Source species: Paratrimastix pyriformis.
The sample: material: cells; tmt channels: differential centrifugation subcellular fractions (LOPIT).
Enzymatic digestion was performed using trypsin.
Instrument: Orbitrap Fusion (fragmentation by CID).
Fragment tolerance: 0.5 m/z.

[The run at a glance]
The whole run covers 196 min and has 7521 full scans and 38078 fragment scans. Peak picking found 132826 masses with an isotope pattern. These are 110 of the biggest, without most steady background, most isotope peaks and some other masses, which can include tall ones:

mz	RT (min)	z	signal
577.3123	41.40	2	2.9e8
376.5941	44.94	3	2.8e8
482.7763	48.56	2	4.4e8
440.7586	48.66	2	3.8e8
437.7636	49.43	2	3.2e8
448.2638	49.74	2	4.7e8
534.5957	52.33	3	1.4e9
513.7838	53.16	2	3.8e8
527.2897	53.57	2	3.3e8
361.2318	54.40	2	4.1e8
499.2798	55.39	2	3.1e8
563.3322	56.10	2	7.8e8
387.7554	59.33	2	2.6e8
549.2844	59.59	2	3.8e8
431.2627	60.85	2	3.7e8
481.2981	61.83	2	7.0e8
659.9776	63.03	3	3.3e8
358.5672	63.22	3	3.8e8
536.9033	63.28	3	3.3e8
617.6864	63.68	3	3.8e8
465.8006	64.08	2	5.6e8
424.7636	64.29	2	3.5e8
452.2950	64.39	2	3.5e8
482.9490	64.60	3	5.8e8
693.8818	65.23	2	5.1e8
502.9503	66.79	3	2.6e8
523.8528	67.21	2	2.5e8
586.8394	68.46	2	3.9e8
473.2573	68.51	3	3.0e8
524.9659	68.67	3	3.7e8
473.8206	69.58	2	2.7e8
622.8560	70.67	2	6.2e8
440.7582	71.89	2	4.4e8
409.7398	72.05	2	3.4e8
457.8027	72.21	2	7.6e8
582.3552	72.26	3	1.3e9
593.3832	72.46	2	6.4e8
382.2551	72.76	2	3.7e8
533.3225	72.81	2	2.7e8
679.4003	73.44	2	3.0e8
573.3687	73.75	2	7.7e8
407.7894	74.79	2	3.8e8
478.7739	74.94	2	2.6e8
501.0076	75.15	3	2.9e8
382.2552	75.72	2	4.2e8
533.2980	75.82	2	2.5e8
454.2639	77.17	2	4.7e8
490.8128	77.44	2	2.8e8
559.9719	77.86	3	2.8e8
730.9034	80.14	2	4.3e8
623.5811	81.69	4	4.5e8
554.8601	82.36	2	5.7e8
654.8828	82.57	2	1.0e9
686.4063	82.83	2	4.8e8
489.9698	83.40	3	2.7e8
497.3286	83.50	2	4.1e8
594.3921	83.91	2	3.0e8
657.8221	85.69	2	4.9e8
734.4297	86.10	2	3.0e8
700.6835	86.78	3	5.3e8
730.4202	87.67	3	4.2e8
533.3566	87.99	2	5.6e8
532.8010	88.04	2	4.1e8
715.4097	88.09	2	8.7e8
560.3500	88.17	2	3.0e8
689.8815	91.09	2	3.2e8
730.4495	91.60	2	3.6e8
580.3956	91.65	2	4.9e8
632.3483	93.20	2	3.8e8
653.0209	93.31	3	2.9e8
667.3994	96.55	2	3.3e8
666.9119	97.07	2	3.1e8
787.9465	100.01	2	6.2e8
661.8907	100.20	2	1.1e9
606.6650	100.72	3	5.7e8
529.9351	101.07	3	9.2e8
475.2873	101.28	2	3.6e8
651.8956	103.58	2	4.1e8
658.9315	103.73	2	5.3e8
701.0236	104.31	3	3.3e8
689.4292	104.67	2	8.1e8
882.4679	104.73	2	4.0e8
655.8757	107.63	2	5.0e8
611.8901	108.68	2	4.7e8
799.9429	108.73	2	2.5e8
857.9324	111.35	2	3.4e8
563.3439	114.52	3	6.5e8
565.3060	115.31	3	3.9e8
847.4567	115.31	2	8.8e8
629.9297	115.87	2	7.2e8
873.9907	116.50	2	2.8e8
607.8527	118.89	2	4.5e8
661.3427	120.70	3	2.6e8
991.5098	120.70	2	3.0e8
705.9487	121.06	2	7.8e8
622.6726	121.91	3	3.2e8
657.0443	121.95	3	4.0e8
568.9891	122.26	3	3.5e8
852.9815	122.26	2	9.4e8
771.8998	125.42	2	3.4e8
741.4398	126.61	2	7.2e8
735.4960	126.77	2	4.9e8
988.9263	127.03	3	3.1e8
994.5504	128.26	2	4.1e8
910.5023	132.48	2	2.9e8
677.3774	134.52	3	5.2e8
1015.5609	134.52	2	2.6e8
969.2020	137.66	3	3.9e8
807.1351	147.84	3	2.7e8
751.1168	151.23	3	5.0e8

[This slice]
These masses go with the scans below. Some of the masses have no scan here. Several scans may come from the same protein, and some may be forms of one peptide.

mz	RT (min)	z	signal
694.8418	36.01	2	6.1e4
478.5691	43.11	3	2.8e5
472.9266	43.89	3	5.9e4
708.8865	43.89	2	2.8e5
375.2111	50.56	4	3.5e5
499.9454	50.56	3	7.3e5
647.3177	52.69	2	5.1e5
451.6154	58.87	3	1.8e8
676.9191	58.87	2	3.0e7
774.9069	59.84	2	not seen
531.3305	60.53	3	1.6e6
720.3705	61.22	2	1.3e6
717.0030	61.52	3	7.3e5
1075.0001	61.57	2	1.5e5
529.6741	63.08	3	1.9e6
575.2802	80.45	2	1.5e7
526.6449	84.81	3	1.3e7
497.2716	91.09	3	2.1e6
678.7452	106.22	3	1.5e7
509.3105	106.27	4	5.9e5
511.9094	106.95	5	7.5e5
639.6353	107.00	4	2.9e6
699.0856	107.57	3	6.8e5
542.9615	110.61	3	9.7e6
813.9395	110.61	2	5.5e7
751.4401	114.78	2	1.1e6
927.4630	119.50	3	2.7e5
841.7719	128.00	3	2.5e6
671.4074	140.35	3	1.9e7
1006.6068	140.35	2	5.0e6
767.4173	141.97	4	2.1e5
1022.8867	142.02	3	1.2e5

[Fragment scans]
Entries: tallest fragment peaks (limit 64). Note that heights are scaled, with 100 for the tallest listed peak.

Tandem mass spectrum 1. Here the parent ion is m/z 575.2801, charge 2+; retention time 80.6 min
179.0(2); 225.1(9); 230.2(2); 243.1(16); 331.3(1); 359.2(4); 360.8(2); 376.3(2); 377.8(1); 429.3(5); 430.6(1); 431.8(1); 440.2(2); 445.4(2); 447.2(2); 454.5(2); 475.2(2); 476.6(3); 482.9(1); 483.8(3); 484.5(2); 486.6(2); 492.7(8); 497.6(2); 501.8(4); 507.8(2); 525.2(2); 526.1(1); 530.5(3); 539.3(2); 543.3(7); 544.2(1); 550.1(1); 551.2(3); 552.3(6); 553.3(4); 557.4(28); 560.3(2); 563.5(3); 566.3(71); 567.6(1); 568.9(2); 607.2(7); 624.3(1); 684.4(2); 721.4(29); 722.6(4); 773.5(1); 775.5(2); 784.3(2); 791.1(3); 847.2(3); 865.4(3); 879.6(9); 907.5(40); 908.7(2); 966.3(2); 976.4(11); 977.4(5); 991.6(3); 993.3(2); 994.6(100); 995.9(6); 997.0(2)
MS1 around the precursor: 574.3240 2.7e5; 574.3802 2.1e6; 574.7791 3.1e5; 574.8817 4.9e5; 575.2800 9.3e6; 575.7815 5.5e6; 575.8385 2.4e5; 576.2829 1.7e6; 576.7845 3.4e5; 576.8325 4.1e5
Sequence: (+229.16)-ETFNWSH
P(correct): 0.98
Ions assigned: 225.1 is y2-H2O, 243.1 is y2, 359.2 is b1, 429.3 is y3, 543.3 is y4, 544.2 is y4 isotope, 566.3 is precursor-H2O++, 607.2 is b3, 721.4 is b4, 879.6 is a5, 907.5 is b5, 908.7 is b5 isotope, 976.4 is b6-H2O, 977.4 is b6-H2O isotope, 994.6 is b6

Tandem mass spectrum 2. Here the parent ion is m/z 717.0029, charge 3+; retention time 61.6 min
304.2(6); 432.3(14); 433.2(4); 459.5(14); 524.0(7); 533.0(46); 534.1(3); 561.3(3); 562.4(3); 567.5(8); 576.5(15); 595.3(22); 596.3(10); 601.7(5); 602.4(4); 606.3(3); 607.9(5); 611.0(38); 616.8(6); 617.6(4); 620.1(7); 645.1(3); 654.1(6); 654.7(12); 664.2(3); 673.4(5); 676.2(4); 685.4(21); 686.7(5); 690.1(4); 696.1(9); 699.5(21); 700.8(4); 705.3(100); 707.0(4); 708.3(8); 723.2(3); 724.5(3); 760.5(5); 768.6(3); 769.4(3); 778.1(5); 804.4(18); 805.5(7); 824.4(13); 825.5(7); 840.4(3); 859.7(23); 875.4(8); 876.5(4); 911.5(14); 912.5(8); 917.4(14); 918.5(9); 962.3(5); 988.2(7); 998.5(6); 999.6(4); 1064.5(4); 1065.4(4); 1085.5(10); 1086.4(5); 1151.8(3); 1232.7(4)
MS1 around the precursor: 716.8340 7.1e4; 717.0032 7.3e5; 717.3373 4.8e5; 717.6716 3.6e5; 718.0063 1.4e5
Sequence: (+229.16)-TTEDQLM(+15.99)SSSTQYQER
P(correct): 0.99
Ions assigned: 304.2 is y2, 432.3 is y3 or b2, 459.5 is b6++, 533.0 is b7++, 561.3 is b3, 567.5 is b8-H2O++, 576.5 is b8++, 595.3 is y4, 596.3 is y4 isotope, 611.0 is b9-H2O++, 616.8 is y10++, 673.4 is y11++, 705.3 is b11-H2O++ or y5-H2O, 804.4 is b5, 805.5 is b5 isotope, 824.4 is y6, 825.5 is y6 isotope, 859.7 is y14++ or b13++, 911.5 is y7, 912.5 is y7 isotope, 917.4 is b6, 918.5 is b6 isotope, 998.5 is y8, 999.6 is y8 isotope, 1064.5 is b7, 1085.5 is y9, 1086.4 is y9 isotope, 1232.7 is y10

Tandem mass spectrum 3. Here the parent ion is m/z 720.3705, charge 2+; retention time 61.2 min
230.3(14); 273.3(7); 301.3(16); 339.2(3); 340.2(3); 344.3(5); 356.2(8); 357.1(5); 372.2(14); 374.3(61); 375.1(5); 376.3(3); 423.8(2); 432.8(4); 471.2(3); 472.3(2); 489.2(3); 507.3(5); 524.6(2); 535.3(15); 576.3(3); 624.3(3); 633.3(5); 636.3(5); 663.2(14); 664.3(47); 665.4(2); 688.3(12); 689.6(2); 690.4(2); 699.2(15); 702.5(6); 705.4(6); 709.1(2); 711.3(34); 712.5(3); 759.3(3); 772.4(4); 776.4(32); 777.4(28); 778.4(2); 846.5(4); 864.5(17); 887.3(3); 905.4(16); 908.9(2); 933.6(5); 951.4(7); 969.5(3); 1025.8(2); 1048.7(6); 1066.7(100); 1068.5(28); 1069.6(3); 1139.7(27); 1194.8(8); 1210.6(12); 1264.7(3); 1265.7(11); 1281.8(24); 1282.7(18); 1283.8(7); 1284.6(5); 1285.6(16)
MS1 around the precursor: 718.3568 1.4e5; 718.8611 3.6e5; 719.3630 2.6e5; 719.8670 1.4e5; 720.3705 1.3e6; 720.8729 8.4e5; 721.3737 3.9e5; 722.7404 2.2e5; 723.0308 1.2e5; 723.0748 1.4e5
Sequence: (+229.16)-AAYELSSDQAR
P(correct): 0.99
Ions assigned: 273.3 is a1, 301.3 is b1, 344.3 is a2, 356.2 is y3-H2O, 372.2 is b2, 374.3 is y3, 375.1 is y3 isotope, 471.2 is y4-H2O, 489.2 is y4, 507.3 is a3, 535.3 is b3, 576.3 is y5, 636.3 is a4, 663.2 is y6, 664.3 is b4, 665.4 is b4 isotope, 711.3 is precursor-H2O++, 776.4 is y7, 846.5 is b6-H2O, 864.5 is b6, 887.3 is y8-H2O, 905.4 is y8, 933.6 is b7-H2O, 951.4 is b7, 1066.7 is b8, 1068.5 is y9, 1069.6 is y9 isotope, 1139.7 is y10, 1265.7 is b10

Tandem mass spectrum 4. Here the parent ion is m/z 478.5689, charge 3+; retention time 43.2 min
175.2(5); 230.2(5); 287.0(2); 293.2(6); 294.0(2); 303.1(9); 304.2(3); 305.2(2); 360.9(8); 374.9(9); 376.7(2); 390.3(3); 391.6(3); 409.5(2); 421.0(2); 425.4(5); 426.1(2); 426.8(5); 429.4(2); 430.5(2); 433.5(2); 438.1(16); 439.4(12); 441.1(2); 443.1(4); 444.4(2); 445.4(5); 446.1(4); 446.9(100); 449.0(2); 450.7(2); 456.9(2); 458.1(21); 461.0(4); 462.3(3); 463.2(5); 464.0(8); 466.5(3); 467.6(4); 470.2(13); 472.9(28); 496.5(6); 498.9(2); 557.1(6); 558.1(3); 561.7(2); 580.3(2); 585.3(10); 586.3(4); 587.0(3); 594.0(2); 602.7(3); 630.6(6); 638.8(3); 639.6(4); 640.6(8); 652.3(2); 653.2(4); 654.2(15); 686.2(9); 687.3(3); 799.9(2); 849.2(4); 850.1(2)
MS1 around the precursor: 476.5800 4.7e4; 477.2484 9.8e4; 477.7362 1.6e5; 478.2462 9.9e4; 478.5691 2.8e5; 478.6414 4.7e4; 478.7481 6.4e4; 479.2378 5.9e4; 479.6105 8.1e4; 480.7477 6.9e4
Sequence: (+229.16)-AHFYENMHR
P(correct): 0.99
Ions assigned: 374.9 is b4++, 438.1 is b2, 443.1 is y3, 585.3 is b3, 586.3 is b3 isotope, 686.2 is y5, 687.3 is y5 isotope, 849.2 is y6, 850.1 is y6 isotope

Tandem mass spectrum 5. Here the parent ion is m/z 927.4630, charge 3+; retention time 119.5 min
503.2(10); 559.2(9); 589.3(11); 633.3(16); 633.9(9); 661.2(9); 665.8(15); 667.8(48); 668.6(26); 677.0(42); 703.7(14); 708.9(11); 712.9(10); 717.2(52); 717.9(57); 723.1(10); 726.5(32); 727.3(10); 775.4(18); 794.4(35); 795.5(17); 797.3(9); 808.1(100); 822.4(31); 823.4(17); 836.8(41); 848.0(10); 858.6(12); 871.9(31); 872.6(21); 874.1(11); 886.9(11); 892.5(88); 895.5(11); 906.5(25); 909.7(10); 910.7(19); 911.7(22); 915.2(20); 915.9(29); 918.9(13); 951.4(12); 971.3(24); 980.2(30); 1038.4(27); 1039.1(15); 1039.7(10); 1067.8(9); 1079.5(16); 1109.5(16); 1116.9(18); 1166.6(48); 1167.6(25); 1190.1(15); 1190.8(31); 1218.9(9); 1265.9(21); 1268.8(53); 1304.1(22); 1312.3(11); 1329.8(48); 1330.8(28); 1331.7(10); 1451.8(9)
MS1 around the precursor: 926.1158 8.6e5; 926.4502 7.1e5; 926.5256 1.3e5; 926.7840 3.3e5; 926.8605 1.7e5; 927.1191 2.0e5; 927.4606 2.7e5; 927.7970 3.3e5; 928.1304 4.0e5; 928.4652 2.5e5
Sequence: (+229.16)-DHLQAPIFNSVYGASEC(+57.02)IM(+15.99)GVAR
P(correct): 0.99
Ions assigned: 633.3 is b9++, 665.8 is y12++, 677.0 is b10++, 726.5 is b11++, 794.4 is b5, 795.5 is b5 isotope, 808.1 is b12++, 822.4 is y7, 823.4 is y7 isotope, 836.8 is b13++, 871.9 is b14++, 906.5 is b15-H2O++, 915.9 is b15++, 951.4 is y8, 980.2 is b16++, 1038.4 is y9, 1109.5 is y10, 1116.9 is b18++, 1166.6 is y11, 1167.6 is y11 isotope, 1190.1 is b19++, 1218.9 is y22++ or b20++, 1329.8 is y12, 1330.8 is y12 isotope, 1451.8 is b11

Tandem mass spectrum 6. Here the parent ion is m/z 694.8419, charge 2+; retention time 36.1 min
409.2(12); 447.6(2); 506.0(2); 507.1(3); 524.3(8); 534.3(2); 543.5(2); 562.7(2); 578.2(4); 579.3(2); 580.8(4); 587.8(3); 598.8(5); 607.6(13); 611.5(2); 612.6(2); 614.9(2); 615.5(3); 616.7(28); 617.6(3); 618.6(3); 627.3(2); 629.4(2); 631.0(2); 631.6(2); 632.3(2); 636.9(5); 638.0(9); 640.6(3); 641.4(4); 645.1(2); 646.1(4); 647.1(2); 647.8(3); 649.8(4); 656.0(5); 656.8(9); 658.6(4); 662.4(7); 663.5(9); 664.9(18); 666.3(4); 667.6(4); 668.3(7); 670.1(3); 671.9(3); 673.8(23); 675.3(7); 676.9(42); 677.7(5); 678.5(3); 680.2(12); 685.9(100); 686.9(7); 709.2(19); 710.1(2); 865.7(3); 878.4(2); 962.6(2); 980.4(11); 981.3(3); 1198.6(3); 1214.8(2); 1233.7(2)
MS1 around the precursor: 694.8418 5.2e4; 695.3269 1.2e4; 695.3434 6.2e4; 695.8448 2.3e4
Sequence: (+229.16)-GGYSDRDAYR
P(correct): 0.55
Ions assigned: 409.2 is y3, 524.3 is y4, 607.6 is b9++, 662.4 is y5-H2O, 680.2 is y5, 685.9 is precursor-H2O++, 709.2 is b5, 710.1 is b5 isotope, 980.4 is b7, 981.3 is b7 isotope

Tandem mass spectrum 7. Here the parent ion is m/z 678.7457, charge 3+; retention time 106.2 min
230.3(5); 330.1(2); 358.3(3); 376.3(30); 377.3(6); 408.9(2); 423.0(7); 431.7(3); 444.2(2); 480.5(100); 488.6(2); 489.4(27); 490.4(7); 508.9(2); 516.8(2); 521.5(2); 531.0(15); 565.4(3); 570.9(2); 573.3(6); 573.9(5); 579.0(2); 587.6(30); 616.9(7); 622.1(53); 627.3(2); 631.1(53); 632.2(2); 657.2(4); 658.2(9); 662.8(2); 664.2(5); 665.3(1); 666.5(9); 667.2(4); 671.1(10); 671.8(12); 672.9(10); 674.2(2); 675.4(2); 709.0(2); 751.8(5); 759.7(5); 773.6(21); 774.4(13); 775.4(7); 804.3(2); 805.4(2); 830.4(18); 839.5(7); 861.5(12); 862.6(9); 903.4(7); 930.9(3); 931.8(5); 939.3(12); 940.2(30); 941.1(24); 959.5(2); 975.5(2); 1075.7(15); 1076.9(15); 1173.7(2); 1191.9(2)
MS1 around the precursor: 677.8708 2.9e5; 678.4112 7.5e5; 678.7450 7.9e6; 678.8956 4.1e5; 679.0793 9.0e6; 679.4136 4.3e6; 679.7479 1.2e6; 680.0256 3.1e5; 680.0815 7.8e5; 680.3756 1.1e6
Sequence: (+229.16)-QK(+229.16)EDTLSVWLK(+229.16)
P(correct): 0.99
Ions assigned: 376.3 is y1, 377.3 is y1 isotope, 480.5 is b4++, 489.4 is y2, 490.4 is y2 isotope, 531.0 is b5++, 587.6 is b6++, 622.1 is b7-H2O++, 631.1 is b7++, 675.4 is y3, 773.6 is b9++, 830.4 is b10++ or y10-H2O++, 861.5 is y5, 1075.7 is y7, 1173.7 is b6

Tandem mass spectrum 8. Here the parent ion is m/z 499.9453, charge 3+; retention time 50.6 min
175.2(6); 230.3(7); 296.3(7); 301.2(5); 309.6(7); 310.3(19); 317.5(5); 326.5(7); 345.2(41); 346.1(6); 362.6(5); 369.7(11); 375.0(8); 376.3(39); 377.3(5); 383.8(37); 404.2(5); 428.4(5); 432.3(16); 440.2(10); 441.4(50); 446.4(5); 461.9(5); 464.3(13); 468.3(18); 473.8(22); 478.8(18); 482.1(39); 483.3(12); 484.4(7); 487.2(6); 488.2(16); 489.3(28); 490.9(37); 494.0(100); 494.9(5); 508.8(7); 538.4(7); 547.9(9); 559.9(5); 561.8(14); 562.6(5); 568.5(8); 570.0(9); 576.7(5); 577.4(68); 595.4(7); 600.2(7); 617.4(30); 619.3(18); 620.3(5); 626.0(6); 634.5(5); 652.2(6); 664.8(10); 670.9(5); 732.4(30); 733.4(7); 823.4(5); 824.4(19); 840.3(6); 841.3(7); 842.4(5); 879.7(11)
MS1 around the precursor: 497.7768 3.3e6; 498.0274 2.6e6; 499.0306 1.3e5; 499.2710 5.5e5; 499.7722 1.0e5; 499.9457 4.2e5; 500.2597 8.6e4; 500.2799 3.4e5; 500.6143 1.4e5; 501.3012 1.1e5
Sequence: (+229.16)-DHHFDQIK(+229.16)
P(correct): 0.99
Ions assigned: 310.3 is b3++, 345.2 is b1, 375.0 is b7+++ or b4-H2O++, 376.3 is y1, 377.3 is y1 isotope, 383.8 is b4++, 440.2 is y5++, 441.4 is b5++, 464.3 is b2-H2O, 482.1 is b2, 483.3 is b2 isotope, 489.3 is y2, 494.0 is precursor-H2O+++, 508.8 is y6++, 561.8 is b7++, 577.4 is y7++, 617.4 is y3, 619.3 is b3, 620.3 is b3 isotope, 732.4 is y4, 733.4 is y4 isotope

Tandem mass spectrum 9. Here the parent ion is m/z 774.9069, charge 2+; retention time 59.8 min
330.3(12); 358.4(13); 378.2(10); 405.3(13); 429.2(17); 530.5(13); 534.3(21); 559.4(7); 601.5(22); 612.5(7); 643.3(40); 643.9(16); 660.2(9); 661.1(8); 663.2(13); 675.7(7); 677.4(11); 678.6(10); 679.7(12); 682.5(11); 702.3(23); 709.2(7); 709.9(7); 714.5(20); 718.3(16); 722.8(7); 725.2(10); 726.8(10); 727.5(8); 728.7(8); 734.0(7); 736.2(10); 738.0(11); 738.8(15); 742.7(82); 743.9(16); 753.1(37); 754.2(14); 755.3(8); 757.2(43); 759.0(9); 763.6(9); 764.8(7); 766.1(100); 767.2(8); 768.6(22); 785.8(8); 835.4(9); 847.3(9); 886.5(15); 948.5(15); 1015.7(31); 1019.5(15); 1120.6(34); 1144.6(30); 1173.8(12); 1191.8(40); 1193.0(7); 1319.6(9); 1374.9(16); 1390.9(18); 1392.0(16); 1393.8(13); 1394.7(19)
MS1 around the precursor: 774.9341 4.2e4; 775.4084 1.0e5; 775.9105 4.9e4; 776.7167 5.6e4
Sequence: (+229.16)-QATATAIEETER
P(correct): 0.99
Ions assigned: 330.3 is a1, 358.4 is b1, 405.3 is y3, 429.2 is b2, 530.5 is b3, 534.3 is y4, 601.5 is b4, 663.2 is y5, 702.3 is b5, 766.1 is precursor-H2O++, 847.3 is y7, 886.5 is b7, 948.5 is y8, 1015.7 is b8, 1019.5 is y9, 1120.6 is y10, 1144.6 is b9, 1191.8 is y11, 1374.9 is b11

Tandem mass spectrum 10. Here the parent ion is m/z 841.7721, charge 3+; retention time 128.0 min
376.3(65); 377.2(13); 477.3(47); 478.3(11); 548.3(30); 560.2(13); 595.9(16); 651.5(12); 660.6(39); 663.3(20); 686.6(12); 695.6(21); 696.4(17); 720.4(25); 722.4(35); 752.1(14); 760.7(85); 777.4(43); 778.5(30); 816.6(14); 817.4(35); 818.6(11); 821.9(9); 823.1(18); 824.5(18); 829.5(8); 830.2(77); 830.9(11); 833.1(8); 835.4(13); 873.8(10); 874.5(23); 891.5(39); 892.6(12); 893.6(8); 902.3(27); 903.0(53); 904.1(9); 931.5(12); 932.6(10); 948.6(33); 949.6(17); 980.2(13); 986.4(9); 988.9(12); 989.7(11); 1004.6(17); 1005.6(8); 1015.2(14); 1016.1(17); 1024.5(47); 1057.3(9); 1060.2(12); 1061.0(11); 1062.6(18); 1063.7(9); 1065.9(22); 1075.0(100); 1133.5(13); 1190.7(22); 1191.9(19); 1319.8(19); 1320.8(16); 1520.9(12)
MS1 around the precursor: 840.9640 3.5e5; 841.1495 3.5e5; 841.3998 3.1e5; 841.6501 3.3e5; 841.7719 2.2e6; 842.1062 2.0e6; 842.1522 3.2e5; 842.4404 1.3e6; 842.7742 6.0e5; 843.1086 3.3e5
Sequence: no confident match

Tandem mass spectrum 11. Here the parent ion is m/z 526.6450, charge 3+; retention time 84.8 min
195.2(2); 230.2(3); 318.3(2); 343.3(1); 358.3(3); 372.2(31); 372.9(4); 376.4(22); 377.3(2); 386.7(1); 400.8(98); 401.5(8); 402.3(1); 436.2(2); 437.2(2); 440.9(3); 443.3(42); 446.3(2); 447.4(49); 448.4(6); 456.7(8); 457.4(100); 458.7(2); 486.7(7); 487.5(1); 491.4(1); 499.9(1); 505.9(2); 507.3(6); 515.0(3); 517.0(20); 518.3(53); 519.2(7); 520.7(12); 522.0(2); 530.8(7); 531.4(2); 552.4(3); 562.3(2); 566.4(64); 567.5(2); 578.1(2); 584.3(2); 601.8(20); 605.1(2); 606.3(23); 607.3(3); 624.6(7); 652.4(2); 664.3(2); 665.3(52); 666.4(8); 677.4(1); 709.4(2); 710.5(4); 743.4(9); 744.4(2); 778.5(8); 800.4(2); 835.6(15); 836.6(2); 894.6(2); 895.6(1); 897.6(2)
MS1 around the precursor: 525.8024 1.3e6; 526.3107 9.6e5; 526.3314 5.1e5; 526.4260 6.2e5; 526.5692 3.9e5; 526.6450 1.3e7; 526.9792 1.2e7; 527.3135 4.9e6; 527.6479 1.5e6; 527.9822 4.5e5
Sequence: (+229.16)-NYVHGLFAAK(+229.16)
P(correct): 0.99
Ions assigned: 372.2 is b4++, 376.4 is y1, 377.3 is y1 isotope, 400.8 is b5++, 447.4 is y2, 448.4 is y2 isotope, 457.4 is b6++, 486.7 is y7++, 507.3 is b2, 518.3 is y3, 519.2 is y3 isotope, 520.7 is precursor-H2O+++, 530.8 is b7++, 566.4 is b8++, 601.8 is b9++, 606.3 is b3, 607.3 is b3 isotope, 665.3 is y4, 666.4 is y4 isotope, 743.4 is b4, 744.4 is b4 isotope, 778.5 is y5, 800.4 is b5, 835.6 is y6, 836.6 is y6 isotope

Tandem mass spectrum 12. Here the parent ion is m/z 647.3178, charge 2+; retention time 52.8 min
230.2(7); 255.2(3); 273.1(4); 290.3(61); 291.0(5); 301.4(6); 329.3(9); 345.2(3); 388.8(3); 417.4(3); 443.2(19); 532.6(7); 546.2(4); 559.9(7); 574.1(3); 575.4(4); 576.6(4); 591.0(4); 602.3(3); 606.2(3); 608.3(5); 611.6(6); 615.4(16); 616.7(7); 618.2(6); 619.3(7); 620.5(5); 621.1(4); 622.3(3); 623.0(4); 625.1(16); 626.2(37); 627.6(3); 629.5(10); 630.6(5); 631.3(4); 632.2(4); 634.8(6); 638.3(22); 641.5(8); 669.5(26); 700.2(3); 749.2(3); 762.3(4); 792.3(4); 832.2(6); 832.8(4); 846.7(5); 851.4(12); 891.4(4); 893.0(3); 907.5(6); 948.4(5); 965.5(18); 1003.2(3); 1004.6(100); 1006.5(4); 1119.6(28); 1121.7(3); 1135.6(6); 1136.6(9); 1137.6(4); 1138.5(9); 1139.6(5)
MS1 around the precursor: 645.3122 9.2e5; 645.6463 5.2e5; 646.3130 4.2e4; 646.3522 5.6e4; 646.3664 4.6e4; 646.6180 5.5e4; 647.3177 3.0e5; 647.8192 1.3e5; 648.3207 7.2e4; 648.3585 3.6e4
Sequence: (+229.16)-VNPEYGDDR
P(correct): 0.99
Ions assigned: 273.1 is y2-NH3, 290.3 is y2, 301.4 is a1, 329.3 is b1, 443.2 is b2, 608.3 is y5-NH3, 625.1 is y5, 638.3 is precursor-H2O++, 669.5 is b4, 851.4 is y7, 948.4 is y8-NH3, 965.5 is y8, 1004.6 is b7, 1119.6 is b8

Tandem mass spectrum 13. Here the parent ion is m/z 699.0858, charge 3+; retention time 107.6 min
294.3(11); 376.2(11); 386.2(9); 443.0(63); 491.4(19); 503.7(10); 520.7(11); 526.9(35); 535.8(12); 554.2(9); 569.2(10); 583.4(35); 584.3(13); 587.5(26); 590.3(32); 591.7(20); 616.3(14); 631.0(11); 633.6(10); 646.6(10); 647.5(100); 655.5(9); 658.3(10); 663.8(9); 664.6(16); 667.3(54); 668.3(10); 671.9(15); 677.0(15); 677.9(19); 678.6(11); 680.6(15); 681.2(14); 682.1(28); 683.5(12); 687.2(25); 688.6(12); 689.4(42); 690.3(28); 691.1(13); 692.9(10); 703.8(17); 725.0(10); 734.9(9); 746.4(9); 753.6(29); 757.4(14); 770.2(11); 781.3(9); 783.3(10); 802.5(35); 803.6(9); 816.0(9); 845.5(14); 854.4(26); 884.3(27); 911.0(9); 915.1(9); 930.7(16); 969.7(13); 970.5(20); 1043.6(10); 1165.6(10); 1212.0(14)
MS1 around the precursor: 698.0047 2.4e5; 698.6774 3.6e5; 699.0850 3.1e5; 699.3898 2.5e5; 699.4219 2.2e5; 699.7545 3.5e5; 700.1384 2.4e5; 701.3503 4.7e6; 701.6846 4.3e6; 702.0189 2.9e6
Sequence: (+229.16)-K(+229.16)PAEPALQIVFGPGGR
P(correct): 0.99
Ions assigned: 294.3 is b1++, 386.2 is y4, 443.0 is b4++ or y5, 491.4 is b5++, 526.9 is b6++, 583.4 is b7++, 587.5 is b1, 590.3 is y6, 647.5 is b8++, 689.4 is y7, 753.6 is b10++, 802.5 is y8, 803.6 is y8 isotope, 930.7 is y9, 1043.6 is y10, 1165.6 is b7

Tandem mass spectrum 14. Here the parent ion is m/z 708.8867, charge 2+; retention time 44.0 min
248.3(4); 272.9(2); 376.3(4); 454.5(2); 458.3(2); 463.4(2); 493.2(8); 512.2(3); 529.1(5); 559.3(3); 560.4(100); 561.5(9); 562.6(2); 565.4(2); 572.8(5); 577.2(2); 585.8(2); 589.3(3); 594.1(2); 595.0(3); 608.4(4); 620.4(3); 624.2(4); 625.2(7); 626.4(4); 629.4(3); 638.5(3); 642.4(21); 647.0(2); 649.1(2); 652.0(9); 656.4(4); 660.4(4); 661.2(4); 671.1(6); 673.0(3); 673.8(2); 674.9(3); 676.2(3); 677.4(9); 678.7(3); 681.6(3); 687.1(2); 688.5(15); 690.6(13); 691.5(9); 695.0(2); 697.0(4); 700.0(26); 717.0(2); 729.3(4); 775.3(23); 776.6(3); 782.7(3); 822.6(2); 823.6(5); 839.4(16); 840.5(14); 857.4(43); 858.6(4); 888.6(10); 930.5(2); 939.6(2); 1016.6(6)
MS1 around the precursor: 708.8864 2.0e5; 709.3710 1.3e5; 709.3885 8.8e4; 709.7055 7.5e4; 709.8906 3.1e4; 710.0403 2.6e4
Sequence: SNAQQLSQPSK(+229.16)
P(correct): 0.99
Ions assigned: 376.3 is y1, 463.4 is y2, 512.2 is b5-NH3, 560.4 is y3, 561.5 is y3 isotope, 608.4 is y9++, 624.2 is b6-H2O, 642.4 is b6, 688.5 is y4, 700.0 is precursor-H2O++, 729.3 is b7, 775.3 is y5, 839.4 is b8-H2O, 857.4 is b8, 858.6 is b8 isotope, 888.6 is y6, 1016.6 is y7

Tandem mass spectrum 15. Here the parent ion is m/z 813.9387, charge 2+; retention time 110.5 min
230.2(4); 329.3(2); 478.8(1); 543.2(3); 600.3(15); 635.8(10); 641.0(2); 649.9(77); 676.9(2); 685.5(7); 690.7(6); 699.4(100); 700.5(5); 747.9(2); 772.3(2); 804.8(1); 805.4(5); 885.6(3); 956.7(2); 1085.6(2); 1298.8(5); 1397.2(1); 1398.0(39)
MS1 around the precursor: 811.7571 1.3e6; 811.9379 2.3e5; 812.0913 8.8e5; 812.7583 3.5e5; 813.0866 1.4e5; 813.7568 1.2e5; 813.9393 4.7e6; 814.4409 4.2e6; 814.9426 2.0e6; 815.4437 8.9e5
Sequence: (+229.16)-EYLHLAENVVPN
P(correct): 0.99
Ions assigned: 230.2 is y2, 329.3 is y3, 600.3 is b8++, 649.9 is b9++, 690.7 is b10-H2O++, 699.4 is b10++, 747.9 is b11++, 772.3 is b4, 885.6 is b5, 956.7 is b6, 1085.6 is b7, 1298.8 is b9, 1398.0 is b10

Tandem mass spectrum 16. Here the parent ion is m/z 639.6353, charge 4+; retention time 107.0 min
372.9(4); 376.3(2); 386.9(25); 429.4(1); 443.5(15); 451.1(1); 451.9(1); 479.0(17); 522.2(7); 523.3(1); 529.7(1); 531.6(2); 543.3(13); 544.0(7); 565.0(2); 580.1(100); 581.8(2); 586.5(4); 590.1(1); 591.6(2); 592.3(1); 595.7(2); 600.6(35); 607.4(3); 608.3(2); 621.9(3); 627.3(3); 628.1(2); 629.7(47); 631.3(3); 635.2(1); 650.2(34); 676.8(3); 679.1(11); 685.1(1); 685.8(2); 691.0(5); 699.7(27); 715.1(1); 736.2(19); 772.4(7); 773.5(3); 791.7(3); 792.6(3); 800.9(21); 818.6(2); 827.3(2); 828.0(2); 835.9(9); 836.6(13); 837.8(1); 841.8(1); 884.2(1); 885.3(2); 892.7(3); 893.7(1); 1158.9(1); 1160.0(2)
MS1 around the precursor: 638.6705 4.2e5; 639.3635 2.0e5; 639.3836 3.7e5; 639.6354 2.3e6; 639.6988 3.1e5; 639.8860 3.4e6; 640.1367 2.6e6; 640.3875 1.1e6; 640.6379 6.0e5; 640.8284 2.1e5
Against scan 15, the neutral mass is about 928.65 Da heavier. Recurring here: that scan's b4, b8++, b9++ and b10++.
Sequence: (+229.16)-EYLHLAENVVPNTLK(+229.16)K(+229.16)
P(correct): 0.99
Ions assigned: 386.9 is b4++, 443.5 is b5++, 479.0 is b6++, 522.2 is b2, 523.3 is b2 isotope, 543.3 is b7++, 580.1 is y6++, 600.6 is b8++, 607.4 is a3, 629.7 is y7++, 650.2 is b9++, 679.1 is y8++, 699.7 is b10++, 736.2 is y9++, 772.4 is b4, 773.5 is b4 isotope, 791.7 is y10-H2O++, 800.9 is y10++, 835.9 is y11++, 892.7 is y12++

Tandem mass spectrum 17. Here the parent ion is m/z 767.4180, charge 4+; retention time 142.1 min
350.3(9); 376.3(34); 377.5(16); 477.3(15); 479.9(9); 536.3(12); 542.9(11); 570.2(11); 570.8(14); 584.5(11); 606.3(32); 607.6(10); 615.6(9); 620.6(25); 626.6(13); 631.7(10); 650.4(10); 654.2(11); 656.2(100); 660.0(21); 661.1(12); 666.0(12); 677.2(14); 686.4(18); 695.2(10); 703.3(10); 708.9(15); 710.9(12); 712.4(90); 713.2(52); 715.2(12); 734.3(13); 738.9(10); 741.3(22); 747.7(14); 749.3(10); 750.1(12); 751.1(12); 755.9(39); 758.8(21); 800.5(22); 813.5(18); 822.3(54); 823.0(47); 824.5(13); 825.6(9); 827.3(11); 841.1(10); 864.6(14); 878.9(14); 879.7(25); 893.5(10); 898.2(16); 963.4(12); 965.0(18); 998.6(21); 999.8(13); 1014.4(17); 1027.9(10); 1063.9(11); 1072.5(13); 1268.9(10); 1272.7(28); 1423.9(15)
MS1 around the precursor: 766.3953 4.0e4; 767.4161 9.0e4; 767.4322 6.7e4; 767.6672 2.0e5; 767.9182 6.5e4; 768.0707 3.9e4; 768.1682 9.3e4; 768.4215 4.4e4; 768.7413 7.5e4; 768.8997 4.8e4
Sequence: (+229.16)-SPAM(+15.99)TPIAGPAAIPPMSAAMPALAETK(+229.16)
P(correct): 0.90
Ions assigned: 376.3 is y1, 477.3 is y2, 479.9 is y7++, 606.3 is y3, 660.0 is y11++, 712.4 is b13++, 800.5 is b15-H2O++, 822.3 is y14++, 878.9 is y15++, 998.6 is y18++, 1014.4 is b8, 1072.5 is y8-NH3, 1423.9 is b13

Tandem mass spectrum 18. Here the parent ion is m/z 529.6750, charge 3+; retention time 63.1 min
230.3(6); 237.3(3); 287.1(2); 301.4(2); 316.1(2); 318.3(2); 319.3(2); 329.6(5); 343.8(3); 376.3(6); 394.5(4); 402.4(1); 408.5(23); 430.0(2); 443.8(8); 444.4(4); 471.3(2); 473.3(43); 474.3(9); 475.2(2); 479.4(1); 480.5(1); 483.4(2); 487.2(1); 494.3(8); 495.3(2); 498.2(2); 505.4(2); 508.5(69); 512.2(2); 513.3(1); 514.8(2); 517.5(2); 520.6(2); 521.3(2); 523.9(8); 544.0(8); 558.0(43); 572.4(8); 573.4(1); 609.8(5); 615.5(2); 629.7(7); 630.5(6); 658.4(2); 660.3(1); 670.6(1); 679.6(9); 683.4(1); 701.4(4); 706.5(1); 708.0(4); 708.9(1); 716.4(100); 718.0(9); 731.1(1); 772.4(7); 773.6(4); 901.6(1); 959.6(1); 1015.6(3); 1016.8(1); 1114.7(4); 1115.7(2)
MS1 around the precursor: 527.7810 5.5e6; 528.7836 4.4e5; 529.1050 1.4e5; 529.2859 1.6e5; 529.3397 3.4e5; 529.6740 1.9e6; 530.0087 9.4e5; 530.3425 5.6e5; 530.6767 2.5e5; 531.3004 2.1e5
Sequence: (+229.16)-VK(+229.16)EAEVPK(+229.16)
P(correct): 0.99
Ions assigned: 237.3 is y2++, 343.8 is b2++, 376.3 is y1, 408.5 is b3++, 443.8 is b4++, 473.3 is y2, 474.3 is y2 isotope, 508.5 is b5++, 558.0 is b6++, 572.4 is y3, 573.4 is y3 isotope, 701.4 is y4, 772.4 is y5, 773.6 is y5 isotope, 1015.6 is b5, 1114.7 is b6, 1115.7 is b6 isotope

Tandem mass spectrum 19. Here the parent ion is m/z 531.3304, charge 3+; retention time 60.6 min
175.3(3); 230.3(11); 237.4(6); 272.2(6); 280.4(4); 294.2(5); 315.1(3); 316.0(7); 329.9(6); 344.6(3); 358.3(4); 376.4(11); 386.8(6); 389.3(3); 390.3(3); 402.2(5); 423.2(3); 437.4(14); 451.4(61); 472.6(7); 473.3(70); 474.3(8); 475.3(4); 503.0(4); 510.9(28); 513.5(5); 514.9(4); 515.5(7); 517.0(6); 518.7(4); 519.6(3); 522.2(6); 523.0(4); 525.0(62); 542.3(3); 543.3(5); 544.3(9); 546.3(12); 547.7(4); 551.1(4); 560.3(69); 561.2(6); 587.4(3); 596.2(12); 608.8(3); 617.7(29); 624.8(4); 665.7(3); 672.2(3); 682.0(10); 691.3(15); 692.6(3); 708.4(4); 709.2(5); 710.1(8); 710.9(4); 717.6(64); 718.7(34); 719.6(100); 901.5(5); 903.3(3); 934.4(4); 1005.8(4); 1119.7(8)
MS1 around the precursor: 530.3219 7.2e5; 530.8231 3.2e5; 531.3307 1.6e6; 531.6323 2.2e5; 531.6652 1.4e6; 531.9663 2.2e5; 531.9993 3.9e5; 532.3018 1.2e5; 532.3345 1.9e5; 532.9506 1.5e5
Sequence: (+229.16)-K(+229.16)AGGEFAPK(+229.16)
P(correct): 0.99
Ions assigned: 376.4 is y1, 386.8 is b4++, 451.4 is b5++, 473.3 is y2, 474.3 is y2 isotope, 525.0 is b6++, 544.3 is y3, 560.3 is b7++, 587.4 is b1, 691.3 is y4, 901.5 is b5, 934.4 is y7, 1119.7 is b7

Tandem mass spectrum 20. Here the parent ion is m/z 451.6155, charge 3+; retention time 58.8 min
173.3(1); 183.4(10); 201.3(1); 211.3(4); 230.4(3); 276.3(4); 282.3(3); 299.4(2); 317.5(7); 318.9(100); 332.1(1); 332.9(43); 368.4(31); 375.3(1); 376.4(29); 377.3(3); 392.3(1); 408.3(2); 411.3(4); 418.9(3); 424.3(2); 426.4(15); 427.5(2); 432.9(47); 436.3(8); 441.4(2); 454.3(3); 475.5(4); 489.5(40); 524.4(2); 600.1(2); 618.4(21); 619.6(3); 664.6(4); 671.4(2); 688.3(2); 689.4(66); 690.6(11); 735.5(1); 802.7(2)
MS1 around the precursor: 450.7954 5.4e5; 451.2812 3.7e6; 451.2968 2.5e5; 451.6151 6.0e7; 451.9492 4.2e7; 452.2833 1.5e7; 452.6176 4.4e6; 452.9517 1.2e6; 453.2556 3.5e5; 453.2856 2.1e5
Sequence: (+229.16)-SHPIAELK(+229.16)
P(correct): 0.99
Ions assigned: 276.3 is b3++, 317.5 is b1, 332.9 is b4++, 368.4 is b5++, 376.4 is y1, 377.3 is y1 isotope, 426.4 is a2, 432.9 is b6++, 436.3 is b2-H2O, 454.3 is b2, 489.5 is y2, 618.4 is y3, 619.6 is y3 isotope, 664.6 is b4, 689.4 is y4

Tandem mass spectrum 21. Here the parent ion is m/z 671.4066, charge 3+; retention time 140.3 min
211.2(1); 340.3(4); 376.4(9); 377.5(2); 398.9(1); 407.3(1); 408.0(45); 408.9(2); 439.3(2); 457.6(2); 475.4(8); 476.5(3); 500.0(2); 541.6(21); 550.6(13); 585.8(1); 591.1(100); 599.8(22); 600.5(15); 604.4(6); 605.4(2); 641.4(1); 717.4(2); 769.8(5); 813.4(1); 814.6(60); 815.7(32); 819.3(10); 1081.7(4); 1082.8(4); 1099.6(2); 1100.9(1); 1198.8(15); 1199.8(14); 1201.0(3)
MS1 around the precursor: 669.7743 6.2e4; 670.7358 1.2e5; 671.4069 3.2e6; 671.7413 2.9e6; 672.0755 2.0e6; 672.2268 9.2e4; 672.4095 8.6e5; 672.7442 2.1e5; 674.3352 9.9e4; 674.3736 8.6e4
Sequence: (+229.16)-AILNLDETVPLEVK(+229.16)
P(correct): 0.99
Ions assigned: 376.4 is y1, 377.5 is y1 isotope, 408.0 is y5++, 475.4 is y2, 476.5 is y2 isotope, 541.6 is b8-H2O++, 550.6 is b8++, 591.1 is b9-H2O++, 599.8 is b9++, 604.4 is y3, 605.4 is y3 isotope, 641.4 is b4, 769.8 is b12++, 814.6 is y5, 815.7 is y5 isotope, 819.3 is b13++, 1081.7 is b8-H2O, 1099.6 is b8, 1198.8 is b9, 1199.8 is b9 isotope

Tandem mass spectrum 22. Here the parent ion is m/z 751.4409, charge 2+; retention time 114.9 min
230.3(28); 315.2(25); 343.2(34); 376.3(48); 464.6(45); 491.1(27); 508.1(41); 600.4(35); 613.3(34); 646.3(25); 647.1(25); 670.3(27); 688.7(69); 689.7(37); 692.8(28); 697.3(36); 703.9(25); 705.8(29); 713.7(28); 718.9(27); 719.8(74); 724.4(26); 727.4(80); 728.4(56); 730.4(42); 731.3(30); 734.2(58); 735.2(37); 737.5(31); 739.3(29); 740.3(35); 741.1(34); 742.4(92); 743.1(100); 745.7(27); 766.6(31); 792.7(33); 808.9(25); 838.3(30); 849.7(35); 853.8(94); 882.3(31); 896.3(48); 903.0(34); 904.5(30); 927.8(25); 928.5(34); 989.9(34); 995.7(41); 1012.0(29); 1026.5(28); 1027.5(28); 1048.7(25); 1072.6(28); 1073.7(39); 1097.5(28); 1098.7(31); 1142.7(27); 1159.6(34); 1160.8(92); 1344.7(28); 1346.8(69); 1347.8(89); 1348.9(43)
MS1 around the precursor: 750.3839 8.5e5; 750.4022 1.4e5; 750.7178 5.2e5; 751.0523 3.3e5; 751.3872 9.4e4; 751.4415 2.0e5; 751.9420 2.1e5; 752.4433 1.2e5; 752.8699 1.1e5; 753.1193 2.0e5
Sequence: no reliable match

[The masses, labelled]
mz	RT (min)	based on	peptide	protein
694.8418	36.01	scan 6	(+229.16)-GGYSDRDAYR (uncertain)	40S ribosomal protein S10 (A0ABQ8UG20), if the peptide is right
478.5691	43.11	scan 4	(+229.16)-AHFYENMHR	Uncharacterized protein (A0ABQ8UKE0)
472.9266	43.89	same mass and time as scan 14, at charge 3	SNAQQLSQPSK(+229.16)	Eukaryotic translation initiation factor 4E type (A0ABQ8U1T4)
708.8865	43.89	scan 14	SNAQQLSQPSK(+229.16)	Eukaryotic translation initiation factor 4E type (A0ABQ8U1T4)
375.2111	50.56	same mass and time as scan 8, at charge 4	(+229.16)-DHHFDQIK(+229.16)	Plant auxin-responsive GH3 (A0ABQ8UVT7)
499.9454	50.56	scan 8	(+229.16)-DHHFDQIK(+229.16)	Plant auxin-responsive GH3 (A0ABQ8UVT7)
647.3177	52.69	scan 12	(+229.16)-VNPEYGDDR	Plant auxin-responsive GH3 (A0ABQ8UVT7)
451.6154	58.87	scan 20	(+229.16)-SHPIAELK(+229.16)	40S ribosomal protein S10 (A0ABQ8UG20)
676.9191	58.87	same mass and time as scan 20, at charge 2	(+229.16)-SHPIAELK(+229.16)	40S ribosomal protein S10 (A0ABQ8UG20)
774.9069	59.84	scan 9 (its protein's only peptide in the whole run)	(+229.16)-QATATAIEETER	Guanine deaminase (A0ABQ8U5Z1) (rests on one peptide)
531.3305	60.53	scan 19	(+229.16)-K(+229.16)AGGEFAPK(+229.16)	40S ribosomal protein S10 (A0ABQ8UG20)
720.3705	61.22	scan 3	(+229.16)-AAYELSSDQAR	Plant auxin-responsive GH3 (A0ABQ8UVT7)
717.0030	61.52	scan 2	(+229.16)-TTEDQLM(+15.99)SSSTQYQER	Plant auxin-responsive GH3 (A0ABQ8UVT7)
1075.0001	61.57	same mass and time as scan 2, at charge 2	(+229.16)-TTEDQLM(+15.99)SSSTQYQER	Plant auxin-responsive GH3 (A0ABQ8UVT7)
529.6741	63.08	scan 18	(+229.16)-VK(+229.16)EAEVPK(+229.16)	Eukaryotic translation initiation factor 4E type (A0ABQ8U1T4)
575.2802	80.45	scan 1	(+229.16)-ETFNWSH	40S ribosomal protein S10 (A0ABQ8UG20)
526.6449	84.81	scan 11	(+229.16)-NYVHGLFAAK(+229.16)	Plant auxin-responsive GH3 (A0ABQ8UVT7)
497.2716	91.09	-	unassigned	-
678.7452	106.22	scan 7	(+229.16)-QK(+229.16)EDTLSVWLK(+229.16)	Eukaryotic translation initiation factor 4E type (A0ABQ8U1T4)
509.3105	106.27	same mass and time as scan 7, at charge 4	(+229.16)-QK(+229.16)EDTLSVWLK(+229.16)	Eukaryotic translation initiation factor 4E type (A0ABQ8U1T4)
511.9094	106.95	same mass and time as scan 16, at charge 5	(+229.16)-EYLHLAENVVPNTLK(+229.16)K(+229.16)	40S ribosomal protein S10 (A0ABQ8UG20)
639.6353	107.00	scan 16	(+229.16)-EYLHLAENVVPNTLK(+229.16)K(+229.16)	40S ribosomal protein S10 (A0ABQ8UG20)
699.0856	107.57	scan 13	(+229.16)-K(+229.16)PAEPALQIVFGPGGR	Uncharacterized protein (A0ABQ8UKE0)
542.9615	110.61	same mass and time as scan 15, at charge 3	(+229.16)-EYLHLAENVVPN	40S ribosomal protein S10 (A0ABQ8UG20)
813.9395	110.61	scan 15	(+229.16)-EYLHLAENVVPN	40S ribosomal protein S10 (A0ABQ8UG20)
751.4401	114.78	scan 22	unassigned	-
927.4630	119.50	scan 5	(+229.16)-DHLQAPIFNSVYGASEC(+57.02)IM(+15.99)GVAR	Plant auxin-responsive GH3 (A0ABQ8UVT7)
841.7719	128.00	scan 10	unassigned	-
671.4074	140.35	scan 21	(+229.16)-AILNLDETVPLEVK(+229.16)	Eukaryotic translation initiation factor 4E type (A0ABQ8U1T4)
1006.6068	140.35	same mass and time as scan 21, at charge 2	(+229.16)-AILNLDETVPLEVK(+229.16)	Eukaryotic translation initiation factor 4E type (A0ABQ8U1T4)
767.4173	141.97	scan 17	(+229.16)-SPAM(+15.99)TPIAGPAAIPPMSAAMPALAETK(+229.16)	Eukaryotic translation initiation factor 4E type (A0ABQ8U1T4)
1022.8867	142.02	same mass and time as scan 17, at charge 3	(+229.16)-SPAM(+15.99)TPIAGPAAIPPMSAAMPALAETK(+229.16)	Eukaryotic translation initiation factor 4E type (A0ABQ8U1T4)

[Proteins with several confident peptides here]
- Scans 1, 15, 16, 19 and 20: 5 peptides of 40S ribosomal protein S10 (PAPYR_6032, A0ABQ8UG20). These scans cover residues 99-106, 128-134, 149-164 and 197-205 of its 221 residues. Scan 6 may belong here too.
- Scans 2, 3, 5, 8, 11 and 12: 6 peptides of Plant auxin-responsive GH3 (PAPYR_1798, A0ABQ8UVT7). These scans cover residues 66-73, 206-226, 342-364, 454-469 and 533-541 of its 621 residues.
- Scans 4 and 13: 2 peptides of Uncharacterized protein (PAPYR_5420, A0ABQ8UKE0). These scans cover residues 533-548 and 578-586 of its 720 residues.
- Scans 7, 14, 17, 18 and 21: 5 peptides of Eukaryotic translation initiation factor 4E type (PAPYR_12485, A0ABQ8U1T4). These scans cover residues 124-134 and 150-209 of its 245 residues.